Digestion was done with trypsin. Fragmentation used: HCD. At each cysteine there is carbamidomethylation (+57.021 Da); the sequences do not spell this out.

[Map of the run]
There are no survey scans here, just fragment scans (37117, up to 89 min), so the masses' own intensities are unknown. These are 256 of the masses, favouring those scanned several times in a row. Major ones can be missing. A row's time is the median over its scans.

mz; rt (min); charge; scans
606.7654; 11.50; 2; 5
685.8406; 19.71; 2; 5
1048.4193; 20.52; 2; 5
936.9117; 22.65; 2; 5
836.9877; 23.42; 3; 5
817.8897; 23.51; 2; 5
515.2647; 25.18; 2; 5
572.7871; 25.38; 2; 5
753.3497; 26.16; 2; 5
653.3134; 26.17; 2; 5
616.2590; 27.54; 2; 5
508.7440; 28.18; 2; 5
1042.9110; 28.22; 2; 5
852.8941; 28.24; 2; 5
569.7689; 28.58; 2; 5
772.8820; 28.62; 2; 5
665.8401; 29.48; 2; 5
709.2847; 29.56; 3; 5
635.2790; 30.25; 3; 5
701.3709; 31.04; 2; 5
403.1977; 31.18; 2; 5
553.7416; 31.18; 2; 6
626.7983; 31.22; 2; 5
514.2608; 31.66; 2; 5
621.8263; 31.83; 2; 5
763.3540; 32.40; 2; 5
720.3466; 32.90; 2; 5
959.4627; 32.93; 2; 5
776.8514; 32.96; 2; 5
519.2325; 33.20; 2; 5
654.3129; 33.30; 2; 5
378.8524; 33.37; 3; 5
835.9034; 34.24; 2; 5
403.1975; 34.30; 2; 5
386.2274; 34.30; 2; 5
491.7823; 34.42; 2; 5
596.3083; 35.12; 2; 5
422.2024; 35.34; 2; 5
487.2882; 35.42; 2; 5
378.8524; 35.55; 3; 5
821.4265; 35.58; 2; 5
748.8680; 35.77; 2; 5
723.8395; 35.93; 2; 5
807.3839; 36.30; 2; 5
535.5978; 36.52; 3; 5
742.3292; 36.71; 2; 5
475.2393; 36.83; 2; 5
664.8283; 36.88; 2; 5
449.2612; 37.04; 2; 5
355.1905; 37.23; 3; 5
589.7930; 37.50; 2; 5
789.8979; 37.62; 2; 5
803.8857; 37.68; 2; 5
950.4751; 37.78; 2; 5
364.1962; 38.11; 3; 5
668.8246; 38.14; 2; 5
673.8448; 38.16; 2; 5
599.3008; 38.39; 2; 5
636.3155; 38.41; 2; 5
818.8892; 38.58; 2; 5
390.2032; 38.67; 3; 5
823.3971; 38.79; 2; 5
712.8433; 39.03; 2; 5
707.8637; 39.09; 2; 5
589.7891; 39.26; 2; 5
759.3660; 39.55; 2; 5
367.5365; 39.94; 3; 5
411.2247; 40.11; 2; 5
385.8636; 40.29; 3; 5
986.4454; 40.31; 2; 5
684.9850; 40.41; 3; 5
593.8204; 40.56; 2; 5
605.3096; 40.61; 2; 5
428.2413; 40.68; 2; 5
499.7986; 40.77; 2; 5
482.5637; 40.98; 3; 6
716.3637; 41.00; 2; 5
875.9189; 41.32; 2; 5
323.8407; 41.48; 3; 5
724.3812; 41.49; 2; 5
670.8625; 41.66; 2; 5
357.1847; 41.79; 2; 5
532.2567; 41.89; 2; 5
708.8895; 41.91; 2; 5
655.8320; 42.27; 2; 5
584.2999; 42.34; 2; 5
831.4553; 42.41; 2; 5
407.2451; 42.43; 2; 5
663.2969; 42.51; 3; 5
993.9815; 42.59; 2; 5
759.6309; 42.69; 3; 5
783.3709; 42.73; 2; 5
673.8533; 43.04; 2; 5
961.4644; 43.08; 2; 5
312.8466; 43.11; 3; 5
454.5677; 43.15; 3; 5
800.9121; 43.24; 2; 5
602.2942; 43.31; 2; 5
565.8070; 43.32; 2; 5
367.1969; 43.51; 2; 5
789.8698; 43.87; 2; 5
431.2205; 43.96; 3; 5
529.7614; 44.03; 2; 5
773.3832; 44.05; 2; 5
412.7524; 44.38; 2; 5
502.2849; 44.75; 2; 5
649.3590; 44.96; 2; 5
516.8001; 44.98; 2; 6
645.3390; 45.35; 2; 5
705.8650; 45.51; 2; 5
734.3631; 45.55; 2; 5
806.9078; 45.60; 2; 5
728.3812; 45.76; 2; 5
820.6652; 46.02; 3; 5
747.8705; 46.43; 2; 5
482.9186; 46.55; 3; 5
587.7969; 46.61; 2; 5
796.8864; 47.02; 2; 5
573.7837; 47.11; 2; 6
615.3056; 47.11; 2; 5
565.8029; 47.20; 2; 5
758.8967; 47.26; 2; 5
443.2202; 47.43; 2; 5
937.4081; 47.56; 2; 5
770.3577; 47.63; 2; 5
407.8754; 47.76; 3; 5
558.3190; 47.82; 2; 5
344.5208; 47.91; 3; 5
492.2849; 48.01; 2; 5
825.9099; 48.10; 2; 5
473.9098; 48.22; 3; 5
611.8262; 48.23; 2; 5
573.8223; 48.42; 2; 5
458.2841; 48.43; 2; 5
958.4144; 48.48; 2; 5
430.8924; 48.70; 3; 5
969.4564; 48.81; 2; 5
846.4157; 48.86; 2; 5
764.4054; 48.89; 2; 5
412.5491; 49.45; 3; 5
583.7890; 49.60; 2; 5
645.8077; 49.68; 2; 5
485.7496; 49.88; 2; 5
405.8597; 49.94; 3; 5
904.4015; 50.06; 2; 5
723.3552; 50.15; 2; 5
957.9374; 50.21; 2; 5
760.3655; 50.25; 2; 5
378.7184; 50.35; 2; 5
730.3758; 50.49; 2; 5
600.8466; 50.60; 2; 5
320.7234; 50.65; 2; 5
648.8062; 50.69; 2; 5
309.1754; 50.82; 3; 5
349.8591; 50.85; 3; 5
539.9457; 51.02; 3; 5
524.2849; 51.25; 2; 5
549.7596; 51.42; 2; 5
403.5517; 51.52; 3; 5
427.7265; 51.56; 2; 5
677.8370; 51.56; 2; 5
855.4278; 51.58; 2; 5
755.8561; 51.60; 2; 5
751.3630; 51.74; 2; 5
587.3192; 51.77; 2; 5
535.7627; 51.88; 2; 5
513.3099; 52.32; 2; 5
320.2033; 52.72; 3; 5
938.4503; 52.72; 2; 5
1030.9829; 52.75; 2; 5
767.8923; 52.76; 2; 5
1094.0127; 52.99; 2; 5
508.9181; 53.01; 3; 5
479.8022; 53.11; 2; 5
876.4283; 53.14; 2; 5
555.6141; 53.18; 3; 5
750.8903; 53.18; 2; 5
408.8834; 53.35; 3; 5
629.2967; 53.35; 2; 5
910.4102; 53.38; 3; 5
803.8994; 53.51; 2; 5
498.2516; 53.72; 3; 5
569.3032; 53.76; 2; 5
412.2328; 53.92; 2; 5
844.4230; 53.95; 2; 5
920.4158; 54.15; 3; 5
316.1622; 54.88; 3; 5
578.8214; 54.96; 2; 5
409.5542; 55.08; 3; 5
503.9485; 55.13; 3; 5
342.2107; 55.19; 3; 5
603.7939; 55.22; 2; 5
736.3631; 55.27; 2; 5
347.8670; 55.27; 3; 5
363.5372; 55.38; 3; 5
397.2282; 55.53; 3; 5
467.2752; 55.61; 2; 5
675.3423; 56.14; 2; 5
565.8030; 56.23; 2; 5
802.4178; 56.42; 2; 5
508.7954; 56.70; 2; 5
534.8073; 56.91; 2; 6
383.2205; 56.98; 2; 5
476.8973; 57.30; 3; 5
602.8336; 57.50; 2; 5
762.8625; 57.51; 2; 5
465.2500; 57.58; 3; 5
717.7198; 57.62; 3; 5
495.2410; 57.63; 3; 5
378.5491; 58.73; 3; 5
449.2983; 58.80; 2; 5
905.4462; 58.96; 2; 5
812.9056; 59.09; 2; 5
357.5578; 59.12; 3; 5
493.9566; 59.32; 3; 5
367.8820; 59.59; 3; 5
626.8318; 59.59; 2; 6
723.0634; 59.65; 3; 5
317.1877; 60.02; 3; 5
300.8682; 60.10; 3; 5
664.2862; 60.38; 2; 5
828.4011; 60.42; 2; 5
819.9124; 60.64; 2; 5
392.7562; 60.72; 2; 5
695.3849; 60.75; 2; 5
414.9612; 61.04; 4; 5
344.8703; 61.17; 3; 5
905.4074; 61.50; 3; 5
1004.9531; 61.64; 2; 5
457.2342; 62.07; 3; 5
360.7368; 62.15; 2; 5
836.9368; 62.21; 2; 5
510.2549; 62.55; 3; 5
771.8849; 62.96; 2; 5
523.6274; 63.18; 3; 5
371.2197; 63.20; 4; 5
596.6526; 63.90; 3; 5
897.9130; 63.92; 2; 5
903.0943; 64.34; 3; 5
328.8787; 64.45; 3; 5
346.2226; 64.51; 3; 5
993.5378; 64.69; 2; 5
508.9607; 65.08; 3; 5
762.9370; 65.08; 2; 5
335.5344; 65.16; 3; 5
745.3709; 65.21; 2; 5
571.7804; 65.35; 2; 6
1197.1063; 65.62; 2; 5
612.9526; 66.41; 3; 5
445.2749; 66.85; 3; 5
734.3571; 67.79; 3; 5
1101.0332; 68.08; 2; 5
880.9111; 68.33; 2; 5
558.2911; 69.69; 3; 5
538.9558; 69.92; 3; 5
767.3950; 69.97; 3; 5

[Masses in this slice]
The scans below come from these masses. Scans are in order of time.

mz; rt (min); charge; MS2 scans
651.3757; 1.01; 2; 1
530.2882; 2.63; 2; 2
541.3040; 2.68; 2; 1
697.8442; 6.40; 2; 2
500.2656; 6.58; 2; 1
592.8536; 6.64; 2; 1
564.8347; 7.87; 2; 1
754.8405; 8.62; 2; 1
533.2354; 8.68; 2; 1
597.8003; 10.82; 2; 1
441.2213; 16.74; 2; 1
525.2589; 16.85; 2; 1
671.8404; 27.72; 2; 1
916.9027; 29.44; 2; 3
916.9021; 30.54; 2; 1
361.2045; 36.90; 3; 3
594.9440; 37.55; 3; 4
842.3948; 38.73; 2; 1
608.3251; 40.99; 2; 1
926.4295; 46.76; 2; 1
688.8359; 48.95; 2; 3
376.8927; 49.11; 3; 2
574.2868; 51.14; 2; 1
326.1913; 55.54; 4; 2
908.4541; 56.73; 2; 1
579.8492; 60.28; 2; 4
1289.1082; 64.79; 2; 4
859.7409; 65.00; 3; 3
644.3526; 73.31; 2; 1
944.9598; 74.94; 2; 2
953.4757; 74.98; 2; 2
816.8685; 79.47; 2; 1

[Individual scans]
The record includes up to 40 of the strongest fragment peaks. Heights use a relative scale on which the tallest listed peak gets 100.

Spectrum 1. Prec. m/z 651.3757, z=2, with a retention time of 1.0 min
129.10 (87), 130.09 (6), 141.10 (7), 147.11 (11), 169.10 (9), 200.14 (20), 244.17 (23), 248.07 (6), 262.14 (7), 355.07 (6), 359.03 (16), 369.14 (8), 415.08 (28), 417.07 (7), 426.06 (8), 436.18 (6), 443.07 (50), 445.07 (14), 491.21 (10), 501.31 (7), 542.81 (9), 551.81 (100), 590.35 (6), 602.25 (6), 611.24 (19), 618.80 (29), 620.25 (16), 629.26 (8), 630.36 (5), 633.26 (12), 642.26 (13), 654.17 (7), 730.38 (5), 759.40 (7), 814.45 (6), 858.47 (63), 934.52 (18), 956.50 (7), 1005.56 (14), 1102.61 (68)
Fragment ions: {"147.11": "y1", "262.14": "y2", "590.35": "y5", "934.52": "y9", "1005.56": "y10", "1102.61": "y11", "551.81": "y11(2+)", "200.14": "b2", "129.10": "y1-H2O", "130.09": "y1-NH3", "542.81": "y11-H2O(2+)"}
Proposed peptides:
1) AKPAGSTVTVKDK (99%)

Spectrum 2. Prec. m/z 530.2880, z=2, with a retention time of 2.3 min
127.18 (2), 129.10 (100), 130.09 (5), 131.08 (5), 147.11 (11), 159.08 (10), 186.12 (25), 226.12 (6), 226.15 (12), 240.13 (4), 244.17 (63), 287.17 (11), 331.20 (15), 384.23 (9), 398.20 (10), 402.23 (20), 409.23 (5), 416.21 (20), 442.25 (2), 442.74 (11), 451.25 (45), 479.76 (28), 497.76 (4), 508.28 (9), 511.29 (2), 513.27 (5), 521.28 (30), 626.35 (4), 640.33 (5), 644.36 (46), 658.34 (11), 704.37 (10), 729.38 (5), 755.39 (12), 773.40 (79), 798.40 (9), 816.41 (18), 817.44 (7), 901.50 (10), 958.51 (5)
Fragment ions: none
Proposed peptides: none found

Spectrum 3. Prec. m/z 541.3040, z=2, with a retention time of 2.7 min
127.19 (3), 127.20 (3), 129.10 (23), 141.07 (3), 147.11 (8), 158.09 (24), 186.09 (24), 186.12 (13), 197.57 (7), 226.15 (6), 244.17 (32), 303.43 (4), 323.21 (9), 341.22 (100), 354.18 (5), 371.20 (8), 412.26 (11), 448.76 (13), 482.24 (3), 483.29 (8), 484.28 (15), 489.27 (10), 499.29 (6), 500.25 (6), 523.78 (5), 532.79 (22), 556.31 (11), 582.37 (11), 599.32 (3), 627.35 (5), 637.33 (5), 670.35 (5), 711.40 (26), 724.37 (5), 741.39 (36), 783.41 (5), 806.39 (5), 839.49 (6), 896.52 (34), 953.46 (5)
Fragment ions: {"147.11": "y1", "244.17": "y2", "341.22": "y3", "412.26": "y4", "483.29": "y5", "582.37": "y6", "711.40": "y7", "839.49": "y8", "896.52": "y9", "448.76": "y9(2+)", "484.28": "y10(2+)", "186.09": "b2", "371.20": "b4", "500.25": "b5", "599.32": "b6", "670.35": "b7", "741.39": "b8", "129.10": "y1-H2O", "226.15": "y2-H2O", "323.21": "y3-H2O", "354.18": "b4-NH3", "482.24": "b5-H2O", "724.37": "b8-NH3", "158.09": "a2", "532.79": "parent-NH3(2+)", "186.12": "GK internal"}
Proposed peptides:
1) NAGKEVAAPPK (99%)

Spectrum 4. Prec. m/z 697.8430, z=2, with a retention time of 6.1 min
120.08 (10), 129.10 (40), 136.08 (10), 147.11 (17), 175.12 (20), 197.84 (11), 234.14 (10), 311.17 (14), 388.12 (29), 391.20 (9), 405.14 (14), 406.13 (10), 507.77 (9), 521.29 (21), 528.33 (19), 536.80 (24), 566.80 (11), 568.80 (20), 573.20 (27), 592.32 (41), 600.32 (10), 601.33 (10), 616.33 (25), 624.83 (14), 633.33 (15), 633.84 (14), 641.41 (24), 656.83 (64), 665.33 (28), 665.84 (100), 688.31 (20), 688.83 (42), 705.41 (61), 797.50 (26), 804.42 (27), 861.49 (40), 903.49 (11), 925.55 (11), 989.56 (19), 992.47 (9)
Fragment ions: {"147.11": "y1", "521.29": "y4", "592.32": "y5", "705.41": "y6", "861.49": "y8", "989.56": "y9", "568.80": "y10(2+)", "633.33": "y11(2+)", "406.13": "b3", "129.10": "y1-H2O", "528.33": "y5-CH4SO", "641.41": "y6-CH4SO", "797.50": "y8-CH4SO", "536.80": "y10-CH4SO(2+)", "388.12": "b3-H2O", "573.20": "b5-H2O", "665.84": "parent-CH4SO(2+)", "688.83": "parent-H2O(2+)", "405.14": "EM[+15.9949]Q internal"}
Proposed peptides:
1) EEM[+15.9949]QGVIAAM[+15.9949]RK (99%)

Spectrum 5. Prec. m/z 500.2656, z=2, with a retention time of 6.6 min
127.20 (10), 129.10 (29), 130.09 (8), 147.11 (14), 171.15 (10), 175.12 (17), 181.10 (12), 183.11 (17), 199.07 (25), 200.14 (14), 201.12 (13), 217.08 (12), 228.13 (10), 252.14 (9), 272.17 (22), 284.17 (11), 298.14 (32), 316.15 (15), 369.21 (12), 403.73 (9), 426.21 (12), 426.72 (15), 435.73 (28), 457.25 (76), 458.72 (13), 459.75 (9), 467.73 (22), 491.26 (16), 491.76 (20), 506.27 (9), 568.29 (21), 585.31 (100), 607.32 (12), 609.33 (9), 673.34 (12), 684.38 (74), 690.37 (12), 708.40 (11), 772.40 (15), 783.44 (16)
Fragment ions: {"175.12": "y1", "272.17": "y2", "457.25": "y4", "585.31": "y5", "684.38": "y6", "783.44": "y7", "217.08": "b2", "316.15": "b3", "568.29": "y5-NH3", "199.07": "b2-H2O", "298.14": "b3-H2O", "491.26": "parent-H2O(2+)", "200.14": "VQ-CO internal", "228.13": "VQ internal"}
Proposed peptides:
1) ESVVQGQPR (95%)

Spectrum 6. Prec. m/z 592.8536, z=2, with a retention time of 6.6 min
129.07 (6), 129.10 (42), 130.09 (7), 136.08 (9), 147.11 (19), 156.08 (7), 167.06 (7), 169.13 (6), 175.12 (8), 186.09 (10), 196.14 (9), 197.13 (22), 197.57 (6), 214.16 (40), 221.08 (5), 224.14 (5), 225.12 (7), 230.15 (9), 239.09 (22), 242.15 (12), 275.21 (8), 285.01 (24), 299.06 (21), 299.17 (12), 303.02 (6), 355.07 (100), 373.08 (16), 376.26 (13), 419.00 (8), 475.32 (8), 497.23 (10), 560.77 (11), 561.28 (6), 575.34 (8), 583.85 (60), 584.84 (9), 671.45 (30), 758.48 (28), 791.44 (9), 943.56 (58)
Fragment ions: {"147.11": "y1", "275.21": "y2", "376.26": "y3", "475.32": "y4", "671.45": "y6", "758.48": "y7", "943.56": "y9", "242.15": "b2", "299.17": "b3", "129.10": "y1-H2O", "130.09": "y1-NH3", "224.14": "b2-H2O", "225.12": "b2-NH3", "497.23": "b5-NH3", "791.44": "b8-H2O", "214.16": "a2", "583.85": "parent-H2O(2+)", "169.13": "PV-CO internal", "186.09": "GQ internal", "197.13": "PV internal", "230.15": "TK internal"}
Proposed peptides:
1) QIGQSPVVTKK (99%)

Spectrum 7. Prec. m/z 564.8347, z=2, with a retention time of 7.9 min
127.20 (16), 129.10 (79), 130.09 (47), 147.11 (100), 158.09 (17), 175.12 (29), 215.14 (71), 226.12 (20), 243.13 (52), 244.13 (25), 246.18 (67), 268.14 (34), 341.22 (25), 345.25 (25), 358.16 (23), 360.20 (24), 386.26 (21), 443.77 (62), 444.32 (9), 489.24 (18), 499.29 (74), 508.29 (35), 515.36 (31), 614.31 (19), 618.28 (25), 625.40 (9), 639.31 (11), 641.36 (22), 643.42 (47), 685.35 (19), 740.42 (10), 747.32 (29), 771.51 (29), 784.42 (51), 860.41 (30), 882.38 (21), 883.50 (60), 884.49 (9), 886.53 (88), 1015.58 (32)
Fragment ions: {"147.11": "y1", "246.18": "y2", "345.25": "y3", "444.32": "y4", "515.36": "y5", "643.42": "y6", "771.51": "y7", "386.26": "y7(2+)", "886.53": "y8", "443.77": "y8(2+)", "1015.58": "y9", "508.29": "y9(2+)", "243.13": "b2", "358.16": "b3", "614.31": "b5", "685.35": "b6", "784.42": "b7", "883.50": "b8", "129.10": "y1-H2O", "130.09": "y1-NH3", "499.29": "y9-H2O(2+)", "215.14": "a2", "244.13": "N[+0.9840]K internal"}
Proposed peptides:
1) IEN[+0.9840]KQAVVVK (99%)

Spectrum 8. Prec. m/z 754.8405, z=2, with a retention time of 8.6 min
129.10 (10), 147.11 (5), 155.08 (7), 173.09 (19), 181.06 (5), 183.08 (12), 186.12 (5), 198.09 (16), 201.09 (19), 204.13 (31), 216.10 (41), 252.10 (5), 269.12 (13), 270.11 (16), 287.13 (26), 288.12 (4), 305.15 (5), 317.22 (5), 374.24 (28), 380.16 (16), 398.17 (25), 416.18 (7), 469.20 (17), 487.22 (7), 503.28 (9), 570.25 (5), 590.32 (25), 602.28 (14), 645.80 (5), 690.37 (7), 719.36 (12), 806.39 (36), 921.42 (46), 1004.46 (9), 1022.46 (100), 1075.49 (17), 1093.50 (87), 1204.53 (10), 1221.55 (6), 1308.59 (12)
Fragment ions: {"147.11": "y1", "204.13": "y2", "317.22": "y3", "374.24": "y4", "503.28": "y5", "590.32": "y6", "719.36": "y7", "806.39": "y8", "921.42": "y9", "1022.46": "y10", "1093.50": "y11", "1308.59": "y13", "201.09": "b2", "288.12": "b3", "416.18": "b4", "487.22": "b5", "129.10": "y1-H2O", "186.12": "y2-H2O", "1004.46": "y10-H2O", "1075.49": "y11-H2O", "1204.53": "y12-NH3", "602.28": "y12-H2O(2+)", "645.80": "y13-H2O(2+)", "183.08": "b2-H2O", "270.11": "b3-H2O", "398.17": "b4-H2O", "469.20": "b5-H2O", "570.25": "b6-H2O", "173.09": "a2", "198.09": "SQ-H2O internal", "216.10": "SQ internal", "269.12": "ASQ-H2O internal", "287.13": "ASQ internal"}
Proposed peptides:
1) EASQATDSESEGLGK (99%)

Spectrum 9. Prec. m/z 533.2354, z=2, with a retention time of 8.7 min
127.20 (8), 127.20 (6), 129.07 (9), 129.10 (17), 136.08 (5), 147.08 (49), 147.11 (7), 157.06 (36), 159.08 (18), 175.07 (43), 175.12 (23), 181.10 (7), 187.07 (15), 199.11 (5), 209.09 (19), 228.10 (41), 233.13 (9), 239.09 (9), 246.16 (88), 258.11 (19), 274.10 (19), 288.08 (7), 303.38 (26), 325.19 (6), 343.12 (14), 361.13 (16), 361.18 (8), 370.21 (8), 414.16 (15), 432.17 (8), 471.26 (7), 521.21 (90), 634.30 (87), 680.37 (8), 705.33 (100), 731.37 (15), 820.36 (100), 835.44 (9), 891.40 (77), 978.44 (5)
Fragment ions: {"175.12": "y1", "246.16": "y2", "361.18": "y3", "521.21": "y4", "634.30": "y5", "705.33": "y6", "820.36": "y7", "891.40": "y8", "978.44": "y9", "175.07": "b2", "361.13": "b4", "432.17": "b5", "157.06": "b2-H2O", "228.10": "b3-H2O", "343.12": "b4-H2O", "414.16": "b5-H2O", "147.08": "a2", "159.08": "SA internal", "187.07": "AD internal", "258.11": "ADA internal", "274.10": "SAD internal"}
Proposed peptides:
1) SSADAICDAR (99%)

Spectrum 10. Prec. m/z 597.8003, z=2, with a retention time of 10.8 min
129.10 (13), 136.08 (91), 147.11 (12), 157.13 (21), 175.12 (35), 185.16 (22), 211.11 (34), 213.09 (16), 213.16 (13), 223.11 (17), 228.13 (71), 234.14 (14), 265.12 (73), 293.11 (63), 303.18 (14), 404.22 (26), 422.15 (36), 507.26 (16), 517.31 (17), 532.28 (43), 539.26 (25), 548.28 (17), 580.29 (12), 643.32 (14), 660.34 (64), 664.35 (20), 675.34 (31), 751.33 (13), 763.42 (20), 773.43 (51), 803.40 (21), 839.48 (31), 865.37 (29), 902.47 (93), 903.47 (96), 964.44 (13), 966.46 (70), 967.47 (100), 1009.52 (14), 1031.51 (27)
Fragment ions: {"175.12": "y1", "517.31": "y4", "664.35": "y5", "763.42": "y6", "967.47": "y8", "228.13": "b2", "903.47": "y8-CH4SO", "539.26": "y9-H2O(2+)", "211.11": "b2-NH3"}
Proposed peptides:
1) VQGM[+15.9949]VM[+15.9949]TQIR (99%)

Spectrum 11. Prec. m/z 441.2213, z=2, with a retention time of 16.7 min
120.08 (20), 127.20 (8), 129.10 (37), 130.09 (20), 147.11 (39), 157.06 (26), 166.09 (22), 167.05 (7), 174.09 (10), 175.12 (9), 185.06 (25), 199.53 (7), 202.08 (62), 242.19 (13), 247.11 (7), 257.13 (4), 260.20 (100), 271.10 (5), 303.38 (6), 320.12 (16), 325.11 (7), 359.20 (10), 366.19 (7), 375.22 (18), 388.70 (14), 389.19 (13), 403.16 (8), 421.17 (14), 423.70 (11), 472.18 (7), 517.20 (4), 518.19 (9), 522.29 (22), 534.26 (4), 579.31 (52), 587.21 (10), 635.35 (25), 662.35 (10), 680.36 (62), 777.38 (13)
Fragment ions: {"147.11": "y1", "260.20": "y2", "375.22": "y3", "522.29": "y4", "579.31": "y5", "680.36": "y6", "202.08": "b2", "129.10": "y1-H2O", "130.09": "y1-NH3", "242.19": "y2-H2O", "662.35": "y6-H2O", "777.38": "y7-NH3", "388.70": "y7-H2O(2+)", "389.19": "y7-NH3(2+)", "185.06": "b2-NH3", "174.09": "a2", "320.12": "GFD internal", "421.17": "TGFD internal", "120.08": "imm F"}
Proposed peptides:
1) SNTGFDLK (99%)

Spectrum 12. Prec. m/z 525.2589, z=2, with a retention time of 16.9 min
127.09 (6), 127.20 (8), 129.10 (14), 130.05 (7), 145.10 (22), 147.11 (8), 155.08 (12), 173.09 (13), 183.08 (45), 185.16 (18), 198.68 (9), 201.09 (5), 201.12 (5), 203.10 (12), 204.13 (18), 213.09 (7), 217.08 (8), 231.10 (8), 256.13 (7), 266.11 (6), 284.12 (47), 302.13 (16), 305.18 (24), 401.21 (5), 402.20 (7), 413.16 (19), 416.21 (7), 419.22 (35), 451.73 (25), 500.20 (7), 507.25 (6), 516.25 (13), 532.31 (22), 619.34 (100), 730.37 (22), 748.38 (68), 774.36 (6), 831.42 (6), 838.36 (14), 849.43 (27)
Fragment ions: {"147.11": "y1", "204.13": "y2", "305.18": "y3", "419.22": "y4", "532.31": "y5", "619.34": "y6", "748.38": "y7", "849.43": "y8", "130.05": "b1", "201.09": "b2", "302.13": "b3", "129.10": "y1-H2O", "401.21": "y4-H2O", "402.20": "y4-NH3", "730.37": "y7-H2O", "831.42": "y8-H2O", "416.21": "y8-H2O(2+)", "451.73": "y9-H2O(2+)", "183.08": "b2-H2O", "284.12": "b3-H2O", "413.16": "b4-H2O", "500.20": "b5-H2O", "173.09": "a2", "516.25": "parent-H2O(2+)", "201.12": "SI internal", "203.10": "TE-CO internal", "213.09": "TE-H2O internal", "217.08": "ES internal", "231.10": "TE internal"}
Proposed peptides:
1) [+42.0106]-SATESINTGK (99%)

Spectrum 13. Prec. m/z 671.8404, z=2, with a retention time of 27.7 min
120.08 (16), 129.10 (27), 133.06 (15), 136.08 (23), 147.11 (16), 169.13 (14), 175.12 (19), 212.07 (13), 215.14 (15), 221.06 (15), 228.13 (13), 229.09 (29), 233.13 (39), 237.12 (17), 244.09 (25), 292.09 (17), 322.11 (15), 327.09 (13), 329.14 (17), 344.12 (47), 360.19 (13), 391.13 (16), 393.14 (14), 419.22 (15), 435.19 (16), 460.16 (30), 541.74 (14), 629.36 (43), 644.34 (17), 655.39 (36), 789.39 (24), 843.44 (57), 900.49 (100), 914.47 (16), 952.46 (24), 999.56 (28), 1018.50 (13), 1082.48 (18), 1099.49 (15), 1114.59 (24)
Fragment ions: {"175.12": "y1", "655.39": "y6", "900.49": "y9", "999.56": "y10", "1114.59": "y11", "229.09": "b2", "344.12": "b3", "212.07": "b2-NH3", "327.09": "b3-NH3", "329.14": "NDV internal"}
Proposed peptides:
1) NNDVGSTPIQAAR (90%)

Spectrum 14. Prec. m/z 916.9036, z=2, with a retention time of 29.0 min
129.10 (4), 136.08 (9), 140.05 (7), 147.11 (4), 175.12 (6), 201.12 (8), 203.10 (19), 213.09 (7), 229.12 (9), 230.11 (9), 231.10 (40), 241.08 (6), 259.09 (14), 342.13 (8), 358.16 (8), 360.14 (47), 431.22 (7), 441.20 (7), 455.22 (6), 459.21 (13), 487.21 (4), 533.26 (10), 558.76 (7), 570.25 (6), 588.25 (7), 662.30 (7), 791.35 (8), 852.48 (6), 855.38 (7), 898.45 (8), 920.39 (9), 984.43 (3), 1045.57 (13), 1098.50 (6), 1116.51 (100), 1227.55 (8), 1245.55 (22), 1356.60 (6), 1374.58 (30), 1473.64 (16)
Fragment ions: {"147.11": "y1", "533.26": "y5", "662.30": "y6", "791.35": "y7", "920.39": "y8", "1116.51": "y10", "558.76": "y10(2+)", "1245.55": "y11", "1374.58": "y12", "1473.64": "y13", "231.10": "b2", "360.14": "b3", "459.21": "b4", "588.25": "b5", "129.10": "y1-H2O", "1098.50": "y10-H2O", "1227.55": "y11-H2O", "1356.60": "y12-H2O", "213.09": "b2-H2O", "342.13": "b3-H2O", "441.20": "b4-H2O", "570.25": "b5-H2O", "203.10": "a2", "431.22": "a4", "201.12": "EV-CO internal", "229.12": "EV internal", "241.08": "EE-H2O internal", "259.09": "EE internal", "358.16": "EEV internal", "455.22": "VEEP internal", "487.21": "EEVE internal"}
Proposed peptides:
1) TEEVEEPVEEEAAEDK (99%)

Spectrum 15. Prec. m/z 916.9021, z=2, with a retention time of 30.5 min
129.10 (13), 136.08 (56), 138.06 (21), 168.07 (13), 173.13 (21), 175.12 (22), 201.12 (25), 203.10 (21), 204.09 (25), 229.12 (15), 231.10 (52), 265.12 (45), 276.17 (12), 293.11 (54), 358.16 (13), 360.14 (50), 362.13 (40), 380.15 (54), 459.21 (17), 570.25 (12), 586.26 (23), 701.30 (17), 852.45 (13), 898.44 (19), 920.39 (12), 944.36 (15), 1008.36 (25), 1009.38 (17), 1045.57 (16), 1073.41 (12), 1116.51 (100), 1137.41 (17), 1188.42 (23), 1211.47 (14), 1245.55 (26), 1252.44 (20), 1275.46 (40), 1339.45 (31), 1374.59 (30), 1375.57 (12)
Same precursor as scan 14, but 2 min later. Shared peaks include scan 14's b2, b3, b4, y8, y10, y11 and y12.
Fragment ions: {"920.39": "y8", "1116.51": "y10", "1245.55": "y11", "1374.59": "y12", "231.10": "b2", "360.14": "b3", "459.21": "b4", "129.10": "y1-H2O", "570.25": "b5-H2O", "203.10": "a2", "358.16": "EEV internal"}
Proposed peptides:
1) TEEVEEPVEEEAAEDK (90%)

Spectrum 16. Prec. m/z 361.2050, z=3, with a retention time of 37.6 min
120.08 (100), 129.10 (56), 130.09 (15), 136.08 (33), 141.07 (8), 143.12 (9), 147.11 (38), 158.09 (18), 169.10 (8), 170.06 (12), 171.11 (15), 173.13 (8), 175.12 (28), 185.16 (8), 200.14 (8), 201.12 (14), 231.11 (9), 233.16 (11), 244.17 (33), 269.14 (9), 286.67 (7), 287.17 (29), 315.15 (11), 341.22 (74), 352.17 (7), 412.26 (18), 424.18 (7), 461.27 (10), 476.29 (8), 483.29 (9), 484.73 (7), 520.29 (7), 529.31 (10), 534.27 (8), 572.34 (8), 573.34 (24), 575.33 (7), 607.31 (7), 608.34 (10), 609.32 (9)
The same neutral mass as scan 3, in a different charge state, but 35 min later. Shared peaks include that scan's y1, y2, y3, y4 and y5.
Fragment ions: {"147.11": "y1", "244.17": "y2", "341.22": "y3", "171.11": "y3(2+)", "412.26": "y4", "483.29": "y5", "129.10": "y1-H2O", "130.09": "y1-NH3", "158.09": "a2"}
Proposed peptides:
1) NAGKEVAAPPK (99%)

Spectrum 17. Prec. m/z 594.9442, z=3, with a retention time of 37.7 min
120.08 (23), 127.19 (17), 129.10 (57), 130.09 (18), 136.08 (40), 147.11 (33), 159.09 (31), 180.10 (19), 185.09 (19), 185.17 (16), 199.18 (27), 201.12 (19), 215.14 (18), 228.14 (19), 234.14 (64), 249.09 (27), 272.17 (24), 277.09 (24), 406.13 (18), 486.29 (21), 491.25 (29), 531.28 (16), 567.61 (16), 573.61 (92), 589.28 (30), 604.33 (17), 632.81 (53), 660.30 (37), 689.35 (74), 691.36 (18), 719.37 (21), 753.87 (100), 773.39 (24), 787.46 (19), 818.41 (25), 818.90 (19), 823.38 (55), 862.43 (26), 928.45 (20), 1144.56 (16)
Fragment ions: {"147.11": "y1", "234.14": "y2", "491.25": "y4", "604.33": "y5", "691.36": "y6", "632.81": "y11(2+)", "689.35": "y12(2+)", "753.87": "y13(2+)", "818.41": "y14(2+)", "277.09": "b2", "406.13": "b3", "129.10": "y1-H2O", "130.09": "y1-NH3", "249.09": "a2", "573.61": "parent-CH4SO(3+)", "201.12": "LS internal"}
Proposed peptides:
1) M[+15.9949]EELSRENSSIQESK (99%)

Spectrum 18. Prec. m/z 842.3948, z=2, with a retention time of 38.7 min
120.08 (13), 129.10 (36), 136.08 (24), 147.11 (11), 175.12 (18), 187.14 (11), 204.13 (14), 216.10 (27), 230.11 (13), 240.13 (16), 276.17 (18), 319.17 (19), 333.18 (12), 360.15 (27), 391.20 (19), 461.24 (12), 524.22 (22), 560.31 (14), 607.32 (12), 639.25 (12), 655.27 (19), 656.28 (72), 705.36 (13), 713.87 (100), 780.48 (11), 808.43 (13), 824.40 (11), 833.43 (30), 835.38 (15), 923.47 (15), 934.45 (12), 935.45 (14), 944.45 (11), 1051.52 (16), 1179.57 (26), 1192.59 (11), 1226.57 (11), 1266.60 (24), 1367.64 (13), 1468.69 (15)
Fragment ions: {"175.12": "y1", "319.17": "y3", "808.43": "y8", "923.47": "y9", "1051.52": "y10", "1179.57": "y12", "1266.60": "y13", "1367.64": "y14", "1468.69": "y15", "216.10": "b2", "120.08": "imm F"}
Proposed peptides:
1) SQTTSGAQDSAFAIGSR (90%)

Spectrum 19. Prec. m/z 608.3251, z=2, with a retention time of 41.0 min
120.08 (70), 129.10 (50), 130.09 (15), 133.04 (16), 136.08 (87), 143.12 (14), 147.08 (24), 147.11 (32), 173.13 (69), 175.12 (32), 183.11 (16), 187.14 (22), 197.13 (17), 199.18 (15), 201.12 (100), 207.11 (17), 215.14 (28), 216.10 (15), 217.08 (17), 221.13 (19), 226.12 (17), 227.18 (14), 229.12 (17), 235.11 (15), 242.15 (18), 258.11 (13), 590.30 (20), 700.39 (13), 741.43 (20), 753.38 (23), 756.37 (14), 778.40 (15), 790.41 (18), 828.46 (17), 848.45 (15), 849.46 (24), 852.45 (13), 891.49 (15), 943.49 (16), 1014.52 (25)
Fragment ions: none
Proposed peptides: no peptide assigned

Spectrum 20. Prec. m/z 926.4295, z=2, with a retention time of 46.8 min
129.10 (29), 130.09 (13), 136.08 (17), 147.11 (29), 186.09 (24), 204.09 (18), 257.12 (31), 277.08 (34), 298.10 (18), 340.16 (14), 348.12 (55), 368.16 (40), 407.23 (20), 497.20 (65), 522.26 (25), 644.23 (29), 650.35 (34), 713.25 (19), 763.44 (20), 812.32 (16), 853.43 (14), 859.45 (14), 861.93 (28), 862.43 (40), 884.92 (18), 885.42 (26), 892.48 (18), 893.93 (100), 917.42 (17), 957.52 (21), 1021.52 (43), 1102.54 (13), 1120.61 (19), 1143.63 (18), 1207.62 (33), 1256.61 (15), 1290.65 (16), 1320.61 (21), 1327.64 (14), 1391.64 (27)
Fragment ions: {"147.11": "y1", "859.45": "y8", "1102.54": "y10", "1320.61": "y12", "1391.64": "y13", "277.08": "b2", "348.12": "b3", "129.10": "y1-H2O", "130.09": "y1-NH3", "1256.61": "y12-CH4SO", "1327.64": "y13-CH4SO", "917.42": "parent-H2O(2+)"}
Proposed peptides:
1) M[+15.9949]EAIAAM[+15.9949]NEGNLDEALK (90%)

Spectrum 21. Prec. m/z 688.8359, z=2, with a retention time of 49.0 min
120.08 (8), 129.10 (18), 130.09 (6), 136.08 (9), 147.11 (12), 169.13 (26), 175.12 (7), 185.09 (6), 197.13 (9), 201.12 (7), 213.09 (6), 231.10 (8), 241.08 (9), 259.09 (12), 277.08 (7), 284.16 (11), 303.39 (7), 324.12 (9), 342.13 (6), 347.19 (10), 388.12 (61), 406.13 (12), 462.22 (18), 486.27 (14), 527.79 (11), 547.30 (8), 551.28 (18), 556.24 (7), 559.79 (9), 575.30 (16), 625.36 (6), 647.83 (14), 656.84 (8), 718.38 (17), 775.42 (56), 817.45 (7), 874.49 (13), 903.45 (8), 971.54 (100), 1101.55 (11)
Fragment ions: {"147.11": "y1", "347.19": "y3", "462.22": "y4", "575.30": "y5", "775.42": "y7", "874.49": "y8", "971.54": "y9", "486.27": "y9(2+)", "559.79": "y10(2+)", "259.09": "b2", "406.13": "b3", "129.10": "y1-H2O", "130.09": "y1-NH3", "1101.55": "y10-NH3", "527.79": "y10-CH4SO(2+)", "551.28": "y10-NH3(2+)", "241.08": "b2-H2O", "342.13": "b3-CH4SO", "388.12": "b3-H2O", "231.10": "a2", "169.13": "PV-CO internal", "197.13": "PV internal", "201.12": "SL internal", "277.08": "EM[+15.9949] internal", "284.16": "PVS internal", "625.36": "PVSLID internal"}
Proposed peptides:
1) EEM[+15.9949]PVSLIDAEK (99%)

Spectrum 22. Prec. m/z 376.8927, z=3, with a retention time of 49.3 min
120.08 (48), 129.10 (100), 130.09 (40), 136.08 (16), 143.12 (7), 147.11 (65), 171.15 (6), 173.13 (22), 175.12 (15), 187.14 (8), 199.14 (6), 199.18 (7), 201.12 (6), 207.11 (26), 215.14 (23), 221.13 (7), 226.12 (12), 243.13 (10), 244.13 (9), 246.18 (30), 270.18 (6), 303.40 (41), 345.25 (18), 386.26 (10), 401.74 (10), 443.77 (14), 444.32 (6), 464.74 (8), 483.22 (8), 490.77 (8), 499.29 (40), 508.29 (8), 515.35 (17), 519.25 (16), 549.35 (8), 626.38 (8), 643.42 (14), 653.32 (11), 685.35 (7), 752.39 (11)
The same neutral mass as scan 7, at another charge, but 41 min later. Shared peaks include that scan's y1, y2, y3, y4, y5, y6, y7(2+) and y8(2+).
Fragment ions: {"147.11": "y1", "246.18": "y2", "345.25": "y3", "173.13": "y3(2+)", "444.32": "y4", "515.35": "y5", "643.42": "y6", "386.26": "y7(2+)", "443.77": "y8(2+)", "243.13": "b2", "685.35": "b6", "129.10": "y1-H2O", "130.09": "y1-NH3", "626.38": "y6-NH3", "499.29": "y9-H2O(2+)", "215.14": "a2", "171.15": "VV-CO internal", "199.14": "VV internal", "244.13": "N[+0.9840]K internal", "270.18": "AVV internal"}
Proposed peptides:
1) IEN[+0.9840]KQAVVVK (99%)

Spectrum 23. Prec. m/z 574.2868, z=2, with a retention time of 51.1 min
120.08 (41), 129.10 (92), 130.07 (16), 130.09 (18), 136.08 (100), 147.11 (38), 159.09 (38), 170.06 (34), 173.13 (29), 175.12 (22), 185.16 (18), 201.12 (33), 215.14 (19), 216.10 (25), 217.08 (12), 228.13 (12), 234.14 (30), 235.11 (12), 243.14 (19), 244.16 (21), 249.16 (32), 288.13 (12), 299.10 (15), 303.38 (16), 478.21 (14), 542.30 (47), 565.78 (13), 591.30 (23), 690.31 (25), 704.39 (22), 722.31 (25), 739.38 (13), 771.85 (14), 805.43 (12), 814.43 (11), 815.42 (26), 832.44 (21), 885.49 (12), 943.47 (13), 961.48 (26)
Fragment ions: {"147.11": "y1", "234.14": "y2", "478.21": "y4", "591.30": "y5", "704.39": "y6", "832.44": "y7", "961.48": "y8", "129.10": "y1-H2O", "130.09": "y1-NH3", "814.43": "y7-H2O", "815.42": "y7-NH3", "943.47": "y8-H2O", "288.13": "a2", "565.78": "parent-NH3(2+)", "159.09": "imm W"}
Proposed peptides:
1) WEQLLEDSK (99%)

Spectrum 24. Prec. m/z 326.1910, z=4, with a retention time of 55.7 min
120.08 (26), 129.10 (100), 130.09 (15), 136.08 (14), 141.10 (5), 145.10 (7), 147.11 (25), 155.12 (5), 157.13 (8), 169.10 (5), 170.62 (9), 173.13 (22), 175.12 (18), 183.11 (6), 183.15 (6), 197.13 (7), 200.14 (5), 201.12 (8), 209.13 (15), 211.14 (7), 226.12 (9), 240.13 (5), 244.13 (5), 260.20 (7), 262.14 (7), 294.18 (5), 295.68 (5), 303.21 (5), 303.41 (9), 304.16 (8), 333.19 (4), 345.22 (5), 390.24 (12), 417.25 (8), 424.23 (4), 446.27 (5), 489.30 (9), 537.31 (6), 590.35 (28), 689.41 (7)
The same neutral mass as scan 1, in a different charge state, but 55 min later. The peaks in common include scan 1's b2, y1, y2 and y5.
Fragment ions: {"147.11": "y1", "262.14": "y2", "390.24": "y3", "489.30": "y4", "590.35": "y5", "295.68": "y5(2+)", "689.41": "y6", "345.22": "y6(2+)", "200.14": "b2", "129.10": "y1-H2O", "130.09": "y1-NH3", "244.13": "y2-H2O", "183.11": "b2-NH3", "226.12": "PAG internal"}
Proposed peptides:
1) AKPAGSTVTVKDK (99%)

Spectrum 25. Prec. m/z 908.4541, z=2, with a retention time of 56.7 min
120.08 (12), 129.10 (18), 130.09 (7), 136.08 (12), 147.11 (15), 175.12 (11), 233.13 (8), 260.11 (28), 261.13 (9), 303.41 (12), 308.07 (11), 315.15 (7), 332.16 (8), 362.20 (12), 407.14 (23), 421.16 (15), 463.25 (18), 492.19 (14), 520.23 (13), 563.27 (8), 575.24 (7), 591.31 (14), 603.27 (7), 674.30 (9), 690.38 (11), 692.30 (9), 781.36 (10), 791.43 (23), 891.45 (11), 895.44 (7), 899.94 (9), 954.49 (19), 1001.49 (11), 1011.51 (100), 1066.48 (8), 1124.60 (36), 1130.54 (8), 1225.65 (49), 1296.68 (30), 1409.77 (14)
Fragment ions: {"147.11": "y1", "362.20": "y4", "463.25": "y5", "591.31": "y6", "690.38": "y7", "791.43": "y8", "954.49": "y9", "1011.51": "y10", "1124.60": "y11", "1225.65": "y12", "1296.68": "y13", "1409.77": "y14", "260.11": "b2", "407.14": "b3", "520.23": "b4", "692.30": "b6", "129.10": "y1-H2O", "130.09": "y1-NH3", "674.30": "b6-H2O", "899.94": "parent-NH3(2+)", "233.13": "M[+15.9949]L-CO internal", "261.13": "M[+15.9949]L internal", "308.07": "CM[+15.9949] internal", "332.16": "M[+15.9949]LA internal", "421.16": "CM[+15.9949]L internal", "136.08": "imm Y"}
Proposed peptides:
1) VCM[+15.9949]LATLGYTVQTSGAK (99%)

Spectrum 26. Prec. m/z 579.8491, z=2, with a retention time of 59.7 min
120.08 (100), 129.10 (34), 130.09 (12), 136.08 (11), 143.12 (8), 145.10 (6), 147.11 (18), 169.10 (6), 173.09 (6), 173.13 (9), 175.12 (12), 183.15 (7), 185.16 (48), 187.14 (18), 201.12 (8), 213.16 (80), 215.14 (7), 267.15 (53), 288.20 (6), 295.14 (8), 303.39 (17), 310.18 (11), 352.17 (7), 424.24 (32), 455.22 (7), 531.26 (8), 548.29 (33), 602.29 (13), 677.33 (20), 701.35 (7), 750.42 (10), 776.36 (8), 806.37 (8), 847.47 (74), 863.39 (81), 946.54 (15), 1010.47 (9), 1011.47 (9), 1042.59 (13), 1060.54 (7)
Fragment ions: {"147.11": "y1", "750.42": "y6", "847.47": "y7", "424.24": "y7(2+)", "946.54": "y8", "213.16": "b2", "129.10": "y1-H2O", "130.09": "y1-NH3", "1042.59": "y9-NH3", "185.16": "a2", "455.22": "PTQQ internal", "602.29": "PTQQF internal", "120.08": "imm F"}
Proposed peptides:
1) VLVPTQQFVK (90%)

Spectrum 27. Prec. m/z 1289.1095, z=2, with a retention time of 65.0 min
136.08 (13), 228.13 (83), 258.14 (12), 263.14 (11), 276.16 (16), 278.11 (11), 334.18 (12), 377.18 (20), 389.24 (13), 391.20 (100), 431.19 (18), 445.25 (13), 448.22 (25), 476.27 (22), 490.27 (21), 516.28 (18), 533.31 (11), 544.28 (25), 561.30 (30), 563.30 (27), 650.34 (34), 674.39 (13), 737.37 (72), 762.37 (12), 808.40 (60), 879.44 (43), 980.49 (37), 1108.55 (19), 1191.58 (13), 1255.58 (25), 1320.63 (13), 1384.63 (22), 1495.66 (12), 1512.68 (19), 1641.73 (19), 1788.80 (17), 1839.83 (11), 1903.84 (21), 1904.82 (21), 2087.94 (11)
Fragment ions: {"276.16": "y2", "389.24": "y3", "476.27": "y4", "563.30": "y5", "650.34": "y6", "737.37": "y7", "808.40": "y8", "879.44": "y9", "980.49": "y10", "1108.55": "y11", "1255.58": "y12", "1384.63": "y13", "1512.68": "y14", "1641.73": "y15", "1788.80": "y16", "1903.84": "y17", "2087.94": "y19", "228.13": "b2", "391.20": "b3", "490.27": "b4", "561.30": "b5", "674.39": "b6", "258.14": "y2-H2O", "1191.58": "y12-CH4SO", "1320.63": "y13-CH4SO", "1495.66": "y14-NH3", "1839.83": "y17-CH4SO", "544.28": "b5-NH3", "533.31": "a5", "263.14": "YV internal", "278.11": "NY internal", "334.18": "YVA internal", "377.18": "NYV internal", "448.22": "NYVA internal", "136.08": "imm Y"}
Proposed peptides:
1) LNYVALDFEQEM[+15.9949]QTAASSSSLEK (99%)

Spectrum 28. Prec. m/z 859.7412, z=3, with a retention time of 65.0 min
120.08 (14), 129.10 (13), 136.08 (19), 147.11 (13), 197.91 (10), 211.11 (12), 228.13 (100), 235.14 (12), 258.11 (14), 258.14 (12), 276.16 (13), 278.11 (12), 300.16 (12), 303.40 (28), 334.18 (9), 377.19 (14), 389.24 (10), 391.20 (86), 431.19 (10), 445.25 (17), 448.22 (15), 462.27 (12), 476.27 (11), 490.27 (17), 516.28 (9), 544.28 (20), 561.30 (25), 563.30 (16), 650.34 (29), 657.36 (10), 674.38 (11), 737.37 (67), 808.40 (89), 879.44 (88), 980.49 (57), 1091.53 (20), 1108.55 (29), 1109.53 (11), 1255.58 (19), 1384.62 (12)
The same neutral mass as scan 27, in a different charge state and at about the same time. Recurring here: that scan's y6, y7, y8, y9, y10, y11, y12 and y13.
Fragment ions: {"147.11": "y1", "276.16": "y2", "389.24": "y3", "476.27": "y4", "563.30": "y5", "650.34": "y6", "737.37": "y7", "808.40": "y8", "879.44": "y9", "980.49": "y10", "1108.55": "y11", "1255.58": "y12", "1384.62": "y13", "228.13": "b2", "391.20": "b3", "490.27": "b4", "561.30": "b5", "674.38": "b6", "129.10": "y1-H2O", "258.14": "y2-H2O", "1091.53": "y11-NH3", "211.11": "b2-NH3", "544.28": "b5-NH3", "657.36": "b6-NH3", "462.27": "a4", "278.11": "NY internal", "300.16": "ALD internal", "334.18": "YVA internal", "377.19": "NYV internal", "120.08": "imm F", "136.08": "imm Y"}
Proposed peptides:
1) LNYVALDFEQEM[+15.9949]QTAASSSSLEK (99%)

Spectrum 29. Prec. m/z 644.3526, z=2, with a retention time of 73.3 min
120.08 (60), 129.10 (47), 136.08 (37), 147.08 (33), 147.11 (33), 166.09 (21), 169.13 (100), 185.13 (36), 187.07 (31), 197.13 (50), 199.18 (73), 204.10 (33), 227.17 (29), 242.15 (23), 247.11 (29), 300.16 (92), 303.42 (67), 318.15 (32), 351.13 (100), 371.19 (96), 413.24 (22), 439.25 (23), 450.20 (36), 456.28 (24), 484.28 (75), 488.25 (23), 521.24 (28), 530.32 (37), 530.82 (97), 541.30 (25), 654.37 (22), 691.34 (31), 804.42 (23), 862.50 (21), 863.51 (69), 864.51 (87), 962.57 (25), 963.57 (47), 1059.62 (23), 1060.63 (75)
Fragment ions: {"147.08": "y1", "204.10": "y2", "351.13": "y3", "450.20": "y4", "521.24": "y5", "691.34": "y7", "804.42": "y8", "187.07": "b2", "300.16": "b3", "371.19": "b4", "484.28": "b5", "654.37": "b7", "456.28": "a5", "242.15": "GLA internal", "318.15": "AVM[+15.9949] internal", "413.24": "DIAL internal"}
Proposed peptides:
1) ADIALIGLAVM[+15.9949]GQ (99%)

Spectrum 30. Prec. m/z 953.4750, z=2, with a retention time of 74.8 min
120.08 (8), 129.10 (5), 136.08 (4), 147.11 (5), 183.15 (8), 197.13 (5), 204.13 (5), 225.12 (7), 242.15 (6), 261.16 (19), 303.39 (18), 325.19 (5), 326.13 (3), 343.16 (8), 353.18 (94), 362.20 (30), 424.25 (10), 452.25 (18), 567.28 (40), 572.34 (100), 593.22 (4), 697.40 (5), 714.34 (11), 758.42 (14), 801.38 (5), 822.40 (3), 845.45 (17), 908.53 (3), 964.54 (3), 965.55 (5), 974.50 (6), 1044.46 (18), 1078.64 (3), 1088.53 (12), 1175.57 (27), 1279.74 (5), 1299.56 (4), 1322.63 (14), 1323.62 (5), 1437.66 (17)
Fragment ions: {"147.11": "y1", "204.13": "y2", "261.16": "y3", "362.20": "y4", "572.34": "y6", "758.42": "y7", "845.45": "y8", "974.50": "y9", "1088.53": "y10", "1175.57": "y11", "1322.63": "y12", "1437.66": "y13", "242.15": "b2", "129.10": "y1-H2O", "225.12": "b2-NH3", "353.18": "b3-NH3", "452.25": "b4-NH3", "567.28": "b5-NH3", "714.34": "b6-NH3", "801.38": "b7-NH3", "1044.46": "b9-NH3", "343.16": "QVD internal", "120.08": "imm F"}
Proposed peptides:
1) QLQVDFSNESWPITGGK (99%)

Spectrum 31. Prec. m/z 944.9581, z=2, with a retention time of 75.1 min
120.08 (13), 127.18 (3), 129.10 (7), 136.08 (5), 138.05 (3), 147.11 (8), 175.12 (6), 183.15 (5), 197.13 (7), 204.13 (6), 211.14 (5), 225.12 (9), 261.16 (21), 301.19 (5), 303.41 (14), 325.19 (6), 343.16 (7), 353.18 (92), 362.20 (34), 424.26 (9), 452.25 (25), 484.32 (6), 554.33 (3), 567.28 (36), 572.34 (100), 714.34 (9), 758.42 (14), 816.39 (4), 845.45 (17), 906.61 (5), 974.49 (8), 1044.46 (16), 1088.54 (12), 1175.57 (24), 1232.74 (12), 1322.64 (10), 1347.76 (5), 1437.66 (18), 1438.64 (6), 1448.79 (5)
Relative to scan 30, the neutral mass is about 17.03 Da lighter. Shared peaks include that scan's y6, y7, y8, y9, y10, y11, y12 and y13. Shifted by that mass: that scan's b2 to 225.12.
Fragment ions: {"147.11": "y1", "204.13": "y2", "261.16": "y3", "362.20": "y4", "572.34": "y6", "758.42": "y7", "845.45": "y8", "974.49": "y9", "1088.54": "y10", "1175.57": "y11", "1322.64": "y12", "1437.66": "y13", "225.12": "b2", "353.18": "b3", "452.25": "b4", "567.28": "b5", "714.34": "b6", "1044.46": "b9", "129.10": "y1-H2O", "554.33": "y6-H2O", "197.13": "a2", "325.19": "a3", "424.26": "a4", "183.15": "PI-CO internal", "211.14": "PI internal", "343.16": "QVD internal", "120.08": "imm F"}
Proposed peptides:
1) [-17.0265]-QLQVDFSNESWPITGGK (99%)

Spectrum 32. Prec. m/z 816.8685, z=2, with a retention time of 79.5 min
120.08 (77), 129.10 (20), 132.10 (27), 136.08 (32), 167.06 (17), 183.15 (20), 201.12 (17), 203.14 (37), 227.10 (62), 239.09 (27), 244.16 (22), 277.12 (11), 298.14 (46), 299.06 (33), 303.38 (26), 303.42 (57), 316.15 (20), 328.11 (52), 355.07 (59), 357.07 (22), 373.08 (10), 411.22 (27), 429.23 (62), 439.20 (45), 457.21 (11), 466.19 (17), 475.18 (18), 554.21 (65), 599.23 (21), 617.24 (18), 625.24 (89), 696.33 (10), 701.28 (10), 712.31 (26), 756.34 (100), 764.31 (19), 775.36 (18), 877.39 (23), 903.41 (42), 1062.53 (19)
Fragment ions: {"132.10": "y1", "203.14": "y2", "429.23": "y4", "756.34": "y7", "903.41": "y8", "617.24": "b6", "877.39": "b8", "411.22": "y4-H2O", "599.23": "b6-H2O", "712.31": "b7-H2O", "298.14": "PEA internal", "316.15": "DSI internal", "328.11": "PDD internal", "475.18": "FPDD internal", "554.21": "PDDPE internal", "625.24": "PDDPEA internal", "120.08": "imm F"}
Proposed peptides:
1) EGDSIDLFPDDPEAI (90%)

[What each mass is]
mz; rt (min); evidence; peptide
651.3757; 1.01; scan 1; AKPAGSTVTVKDK
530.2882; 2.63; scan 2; unknown
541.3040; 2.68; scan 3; NAGKEVAAPPK
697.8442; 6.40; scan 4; EEM[+15.9949]QGVIAAM[+15.9949]RK
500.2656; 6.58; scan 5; ESVVQGQPR
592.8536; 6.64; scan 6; QIGQSPVVTKK
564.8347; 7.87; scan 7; IEN[+0.9840]KQAVVVK
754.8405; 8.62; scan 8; EASQATDSESEGLGK
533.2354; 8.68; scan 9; SSADAICDAR
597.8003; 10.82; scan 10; VQGM[+15.9949]VM[+15.9949]TQIR
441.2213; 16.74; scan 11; SNTGFDLK
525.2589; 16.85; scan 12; [+42.0106]-SATESINTGK
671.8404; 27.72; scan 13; NNDVGSTPIQAAR
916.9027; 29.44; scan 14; TEEVEEPVEEEAAEDK
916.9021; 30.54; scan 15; TEEVEEPVEEEAAEDK
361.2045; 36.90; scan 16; NAGKEVAAPPK
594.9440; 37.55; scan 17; M[+15.9949]EELSRENSSIQESK
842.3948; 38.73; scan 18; SQTTSGAQDSAFAIGSR
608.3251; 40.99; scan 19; unknown
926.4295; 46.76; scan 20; M[+15.9949]EAIAAM[+15.9949]NEGNLDEALK
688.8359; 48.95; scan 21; EEM[+15.9949]PVSLIDAEK
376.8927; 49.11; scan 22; IEN[+0.9840]KQAVVVK
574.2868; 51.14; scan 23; WEQLLEDSK
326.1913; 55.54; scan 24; AKPAGSTVTVKDK
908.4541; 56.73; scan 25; VCM[+15.9949]LATLGYTVQTSGAK
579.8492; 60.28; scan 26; VLVPTQQFVK
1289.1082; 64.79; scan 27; LNYVALDFEQEM[+15.9949]QTAASSSSLEK
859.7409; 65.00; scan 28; LNYVALDFEQEM[+15.9949]QTAASSSSLEK
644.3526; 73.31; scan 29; ADIALIGLAVM[+15.9949]GQ
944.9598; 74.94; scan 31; [-17.0265]-QLQVDFSNESWPITGGK
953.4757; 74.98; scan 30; QLQVDFSNESWPITGGK
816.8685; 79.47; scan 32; EGDSIDLFPDDPEAI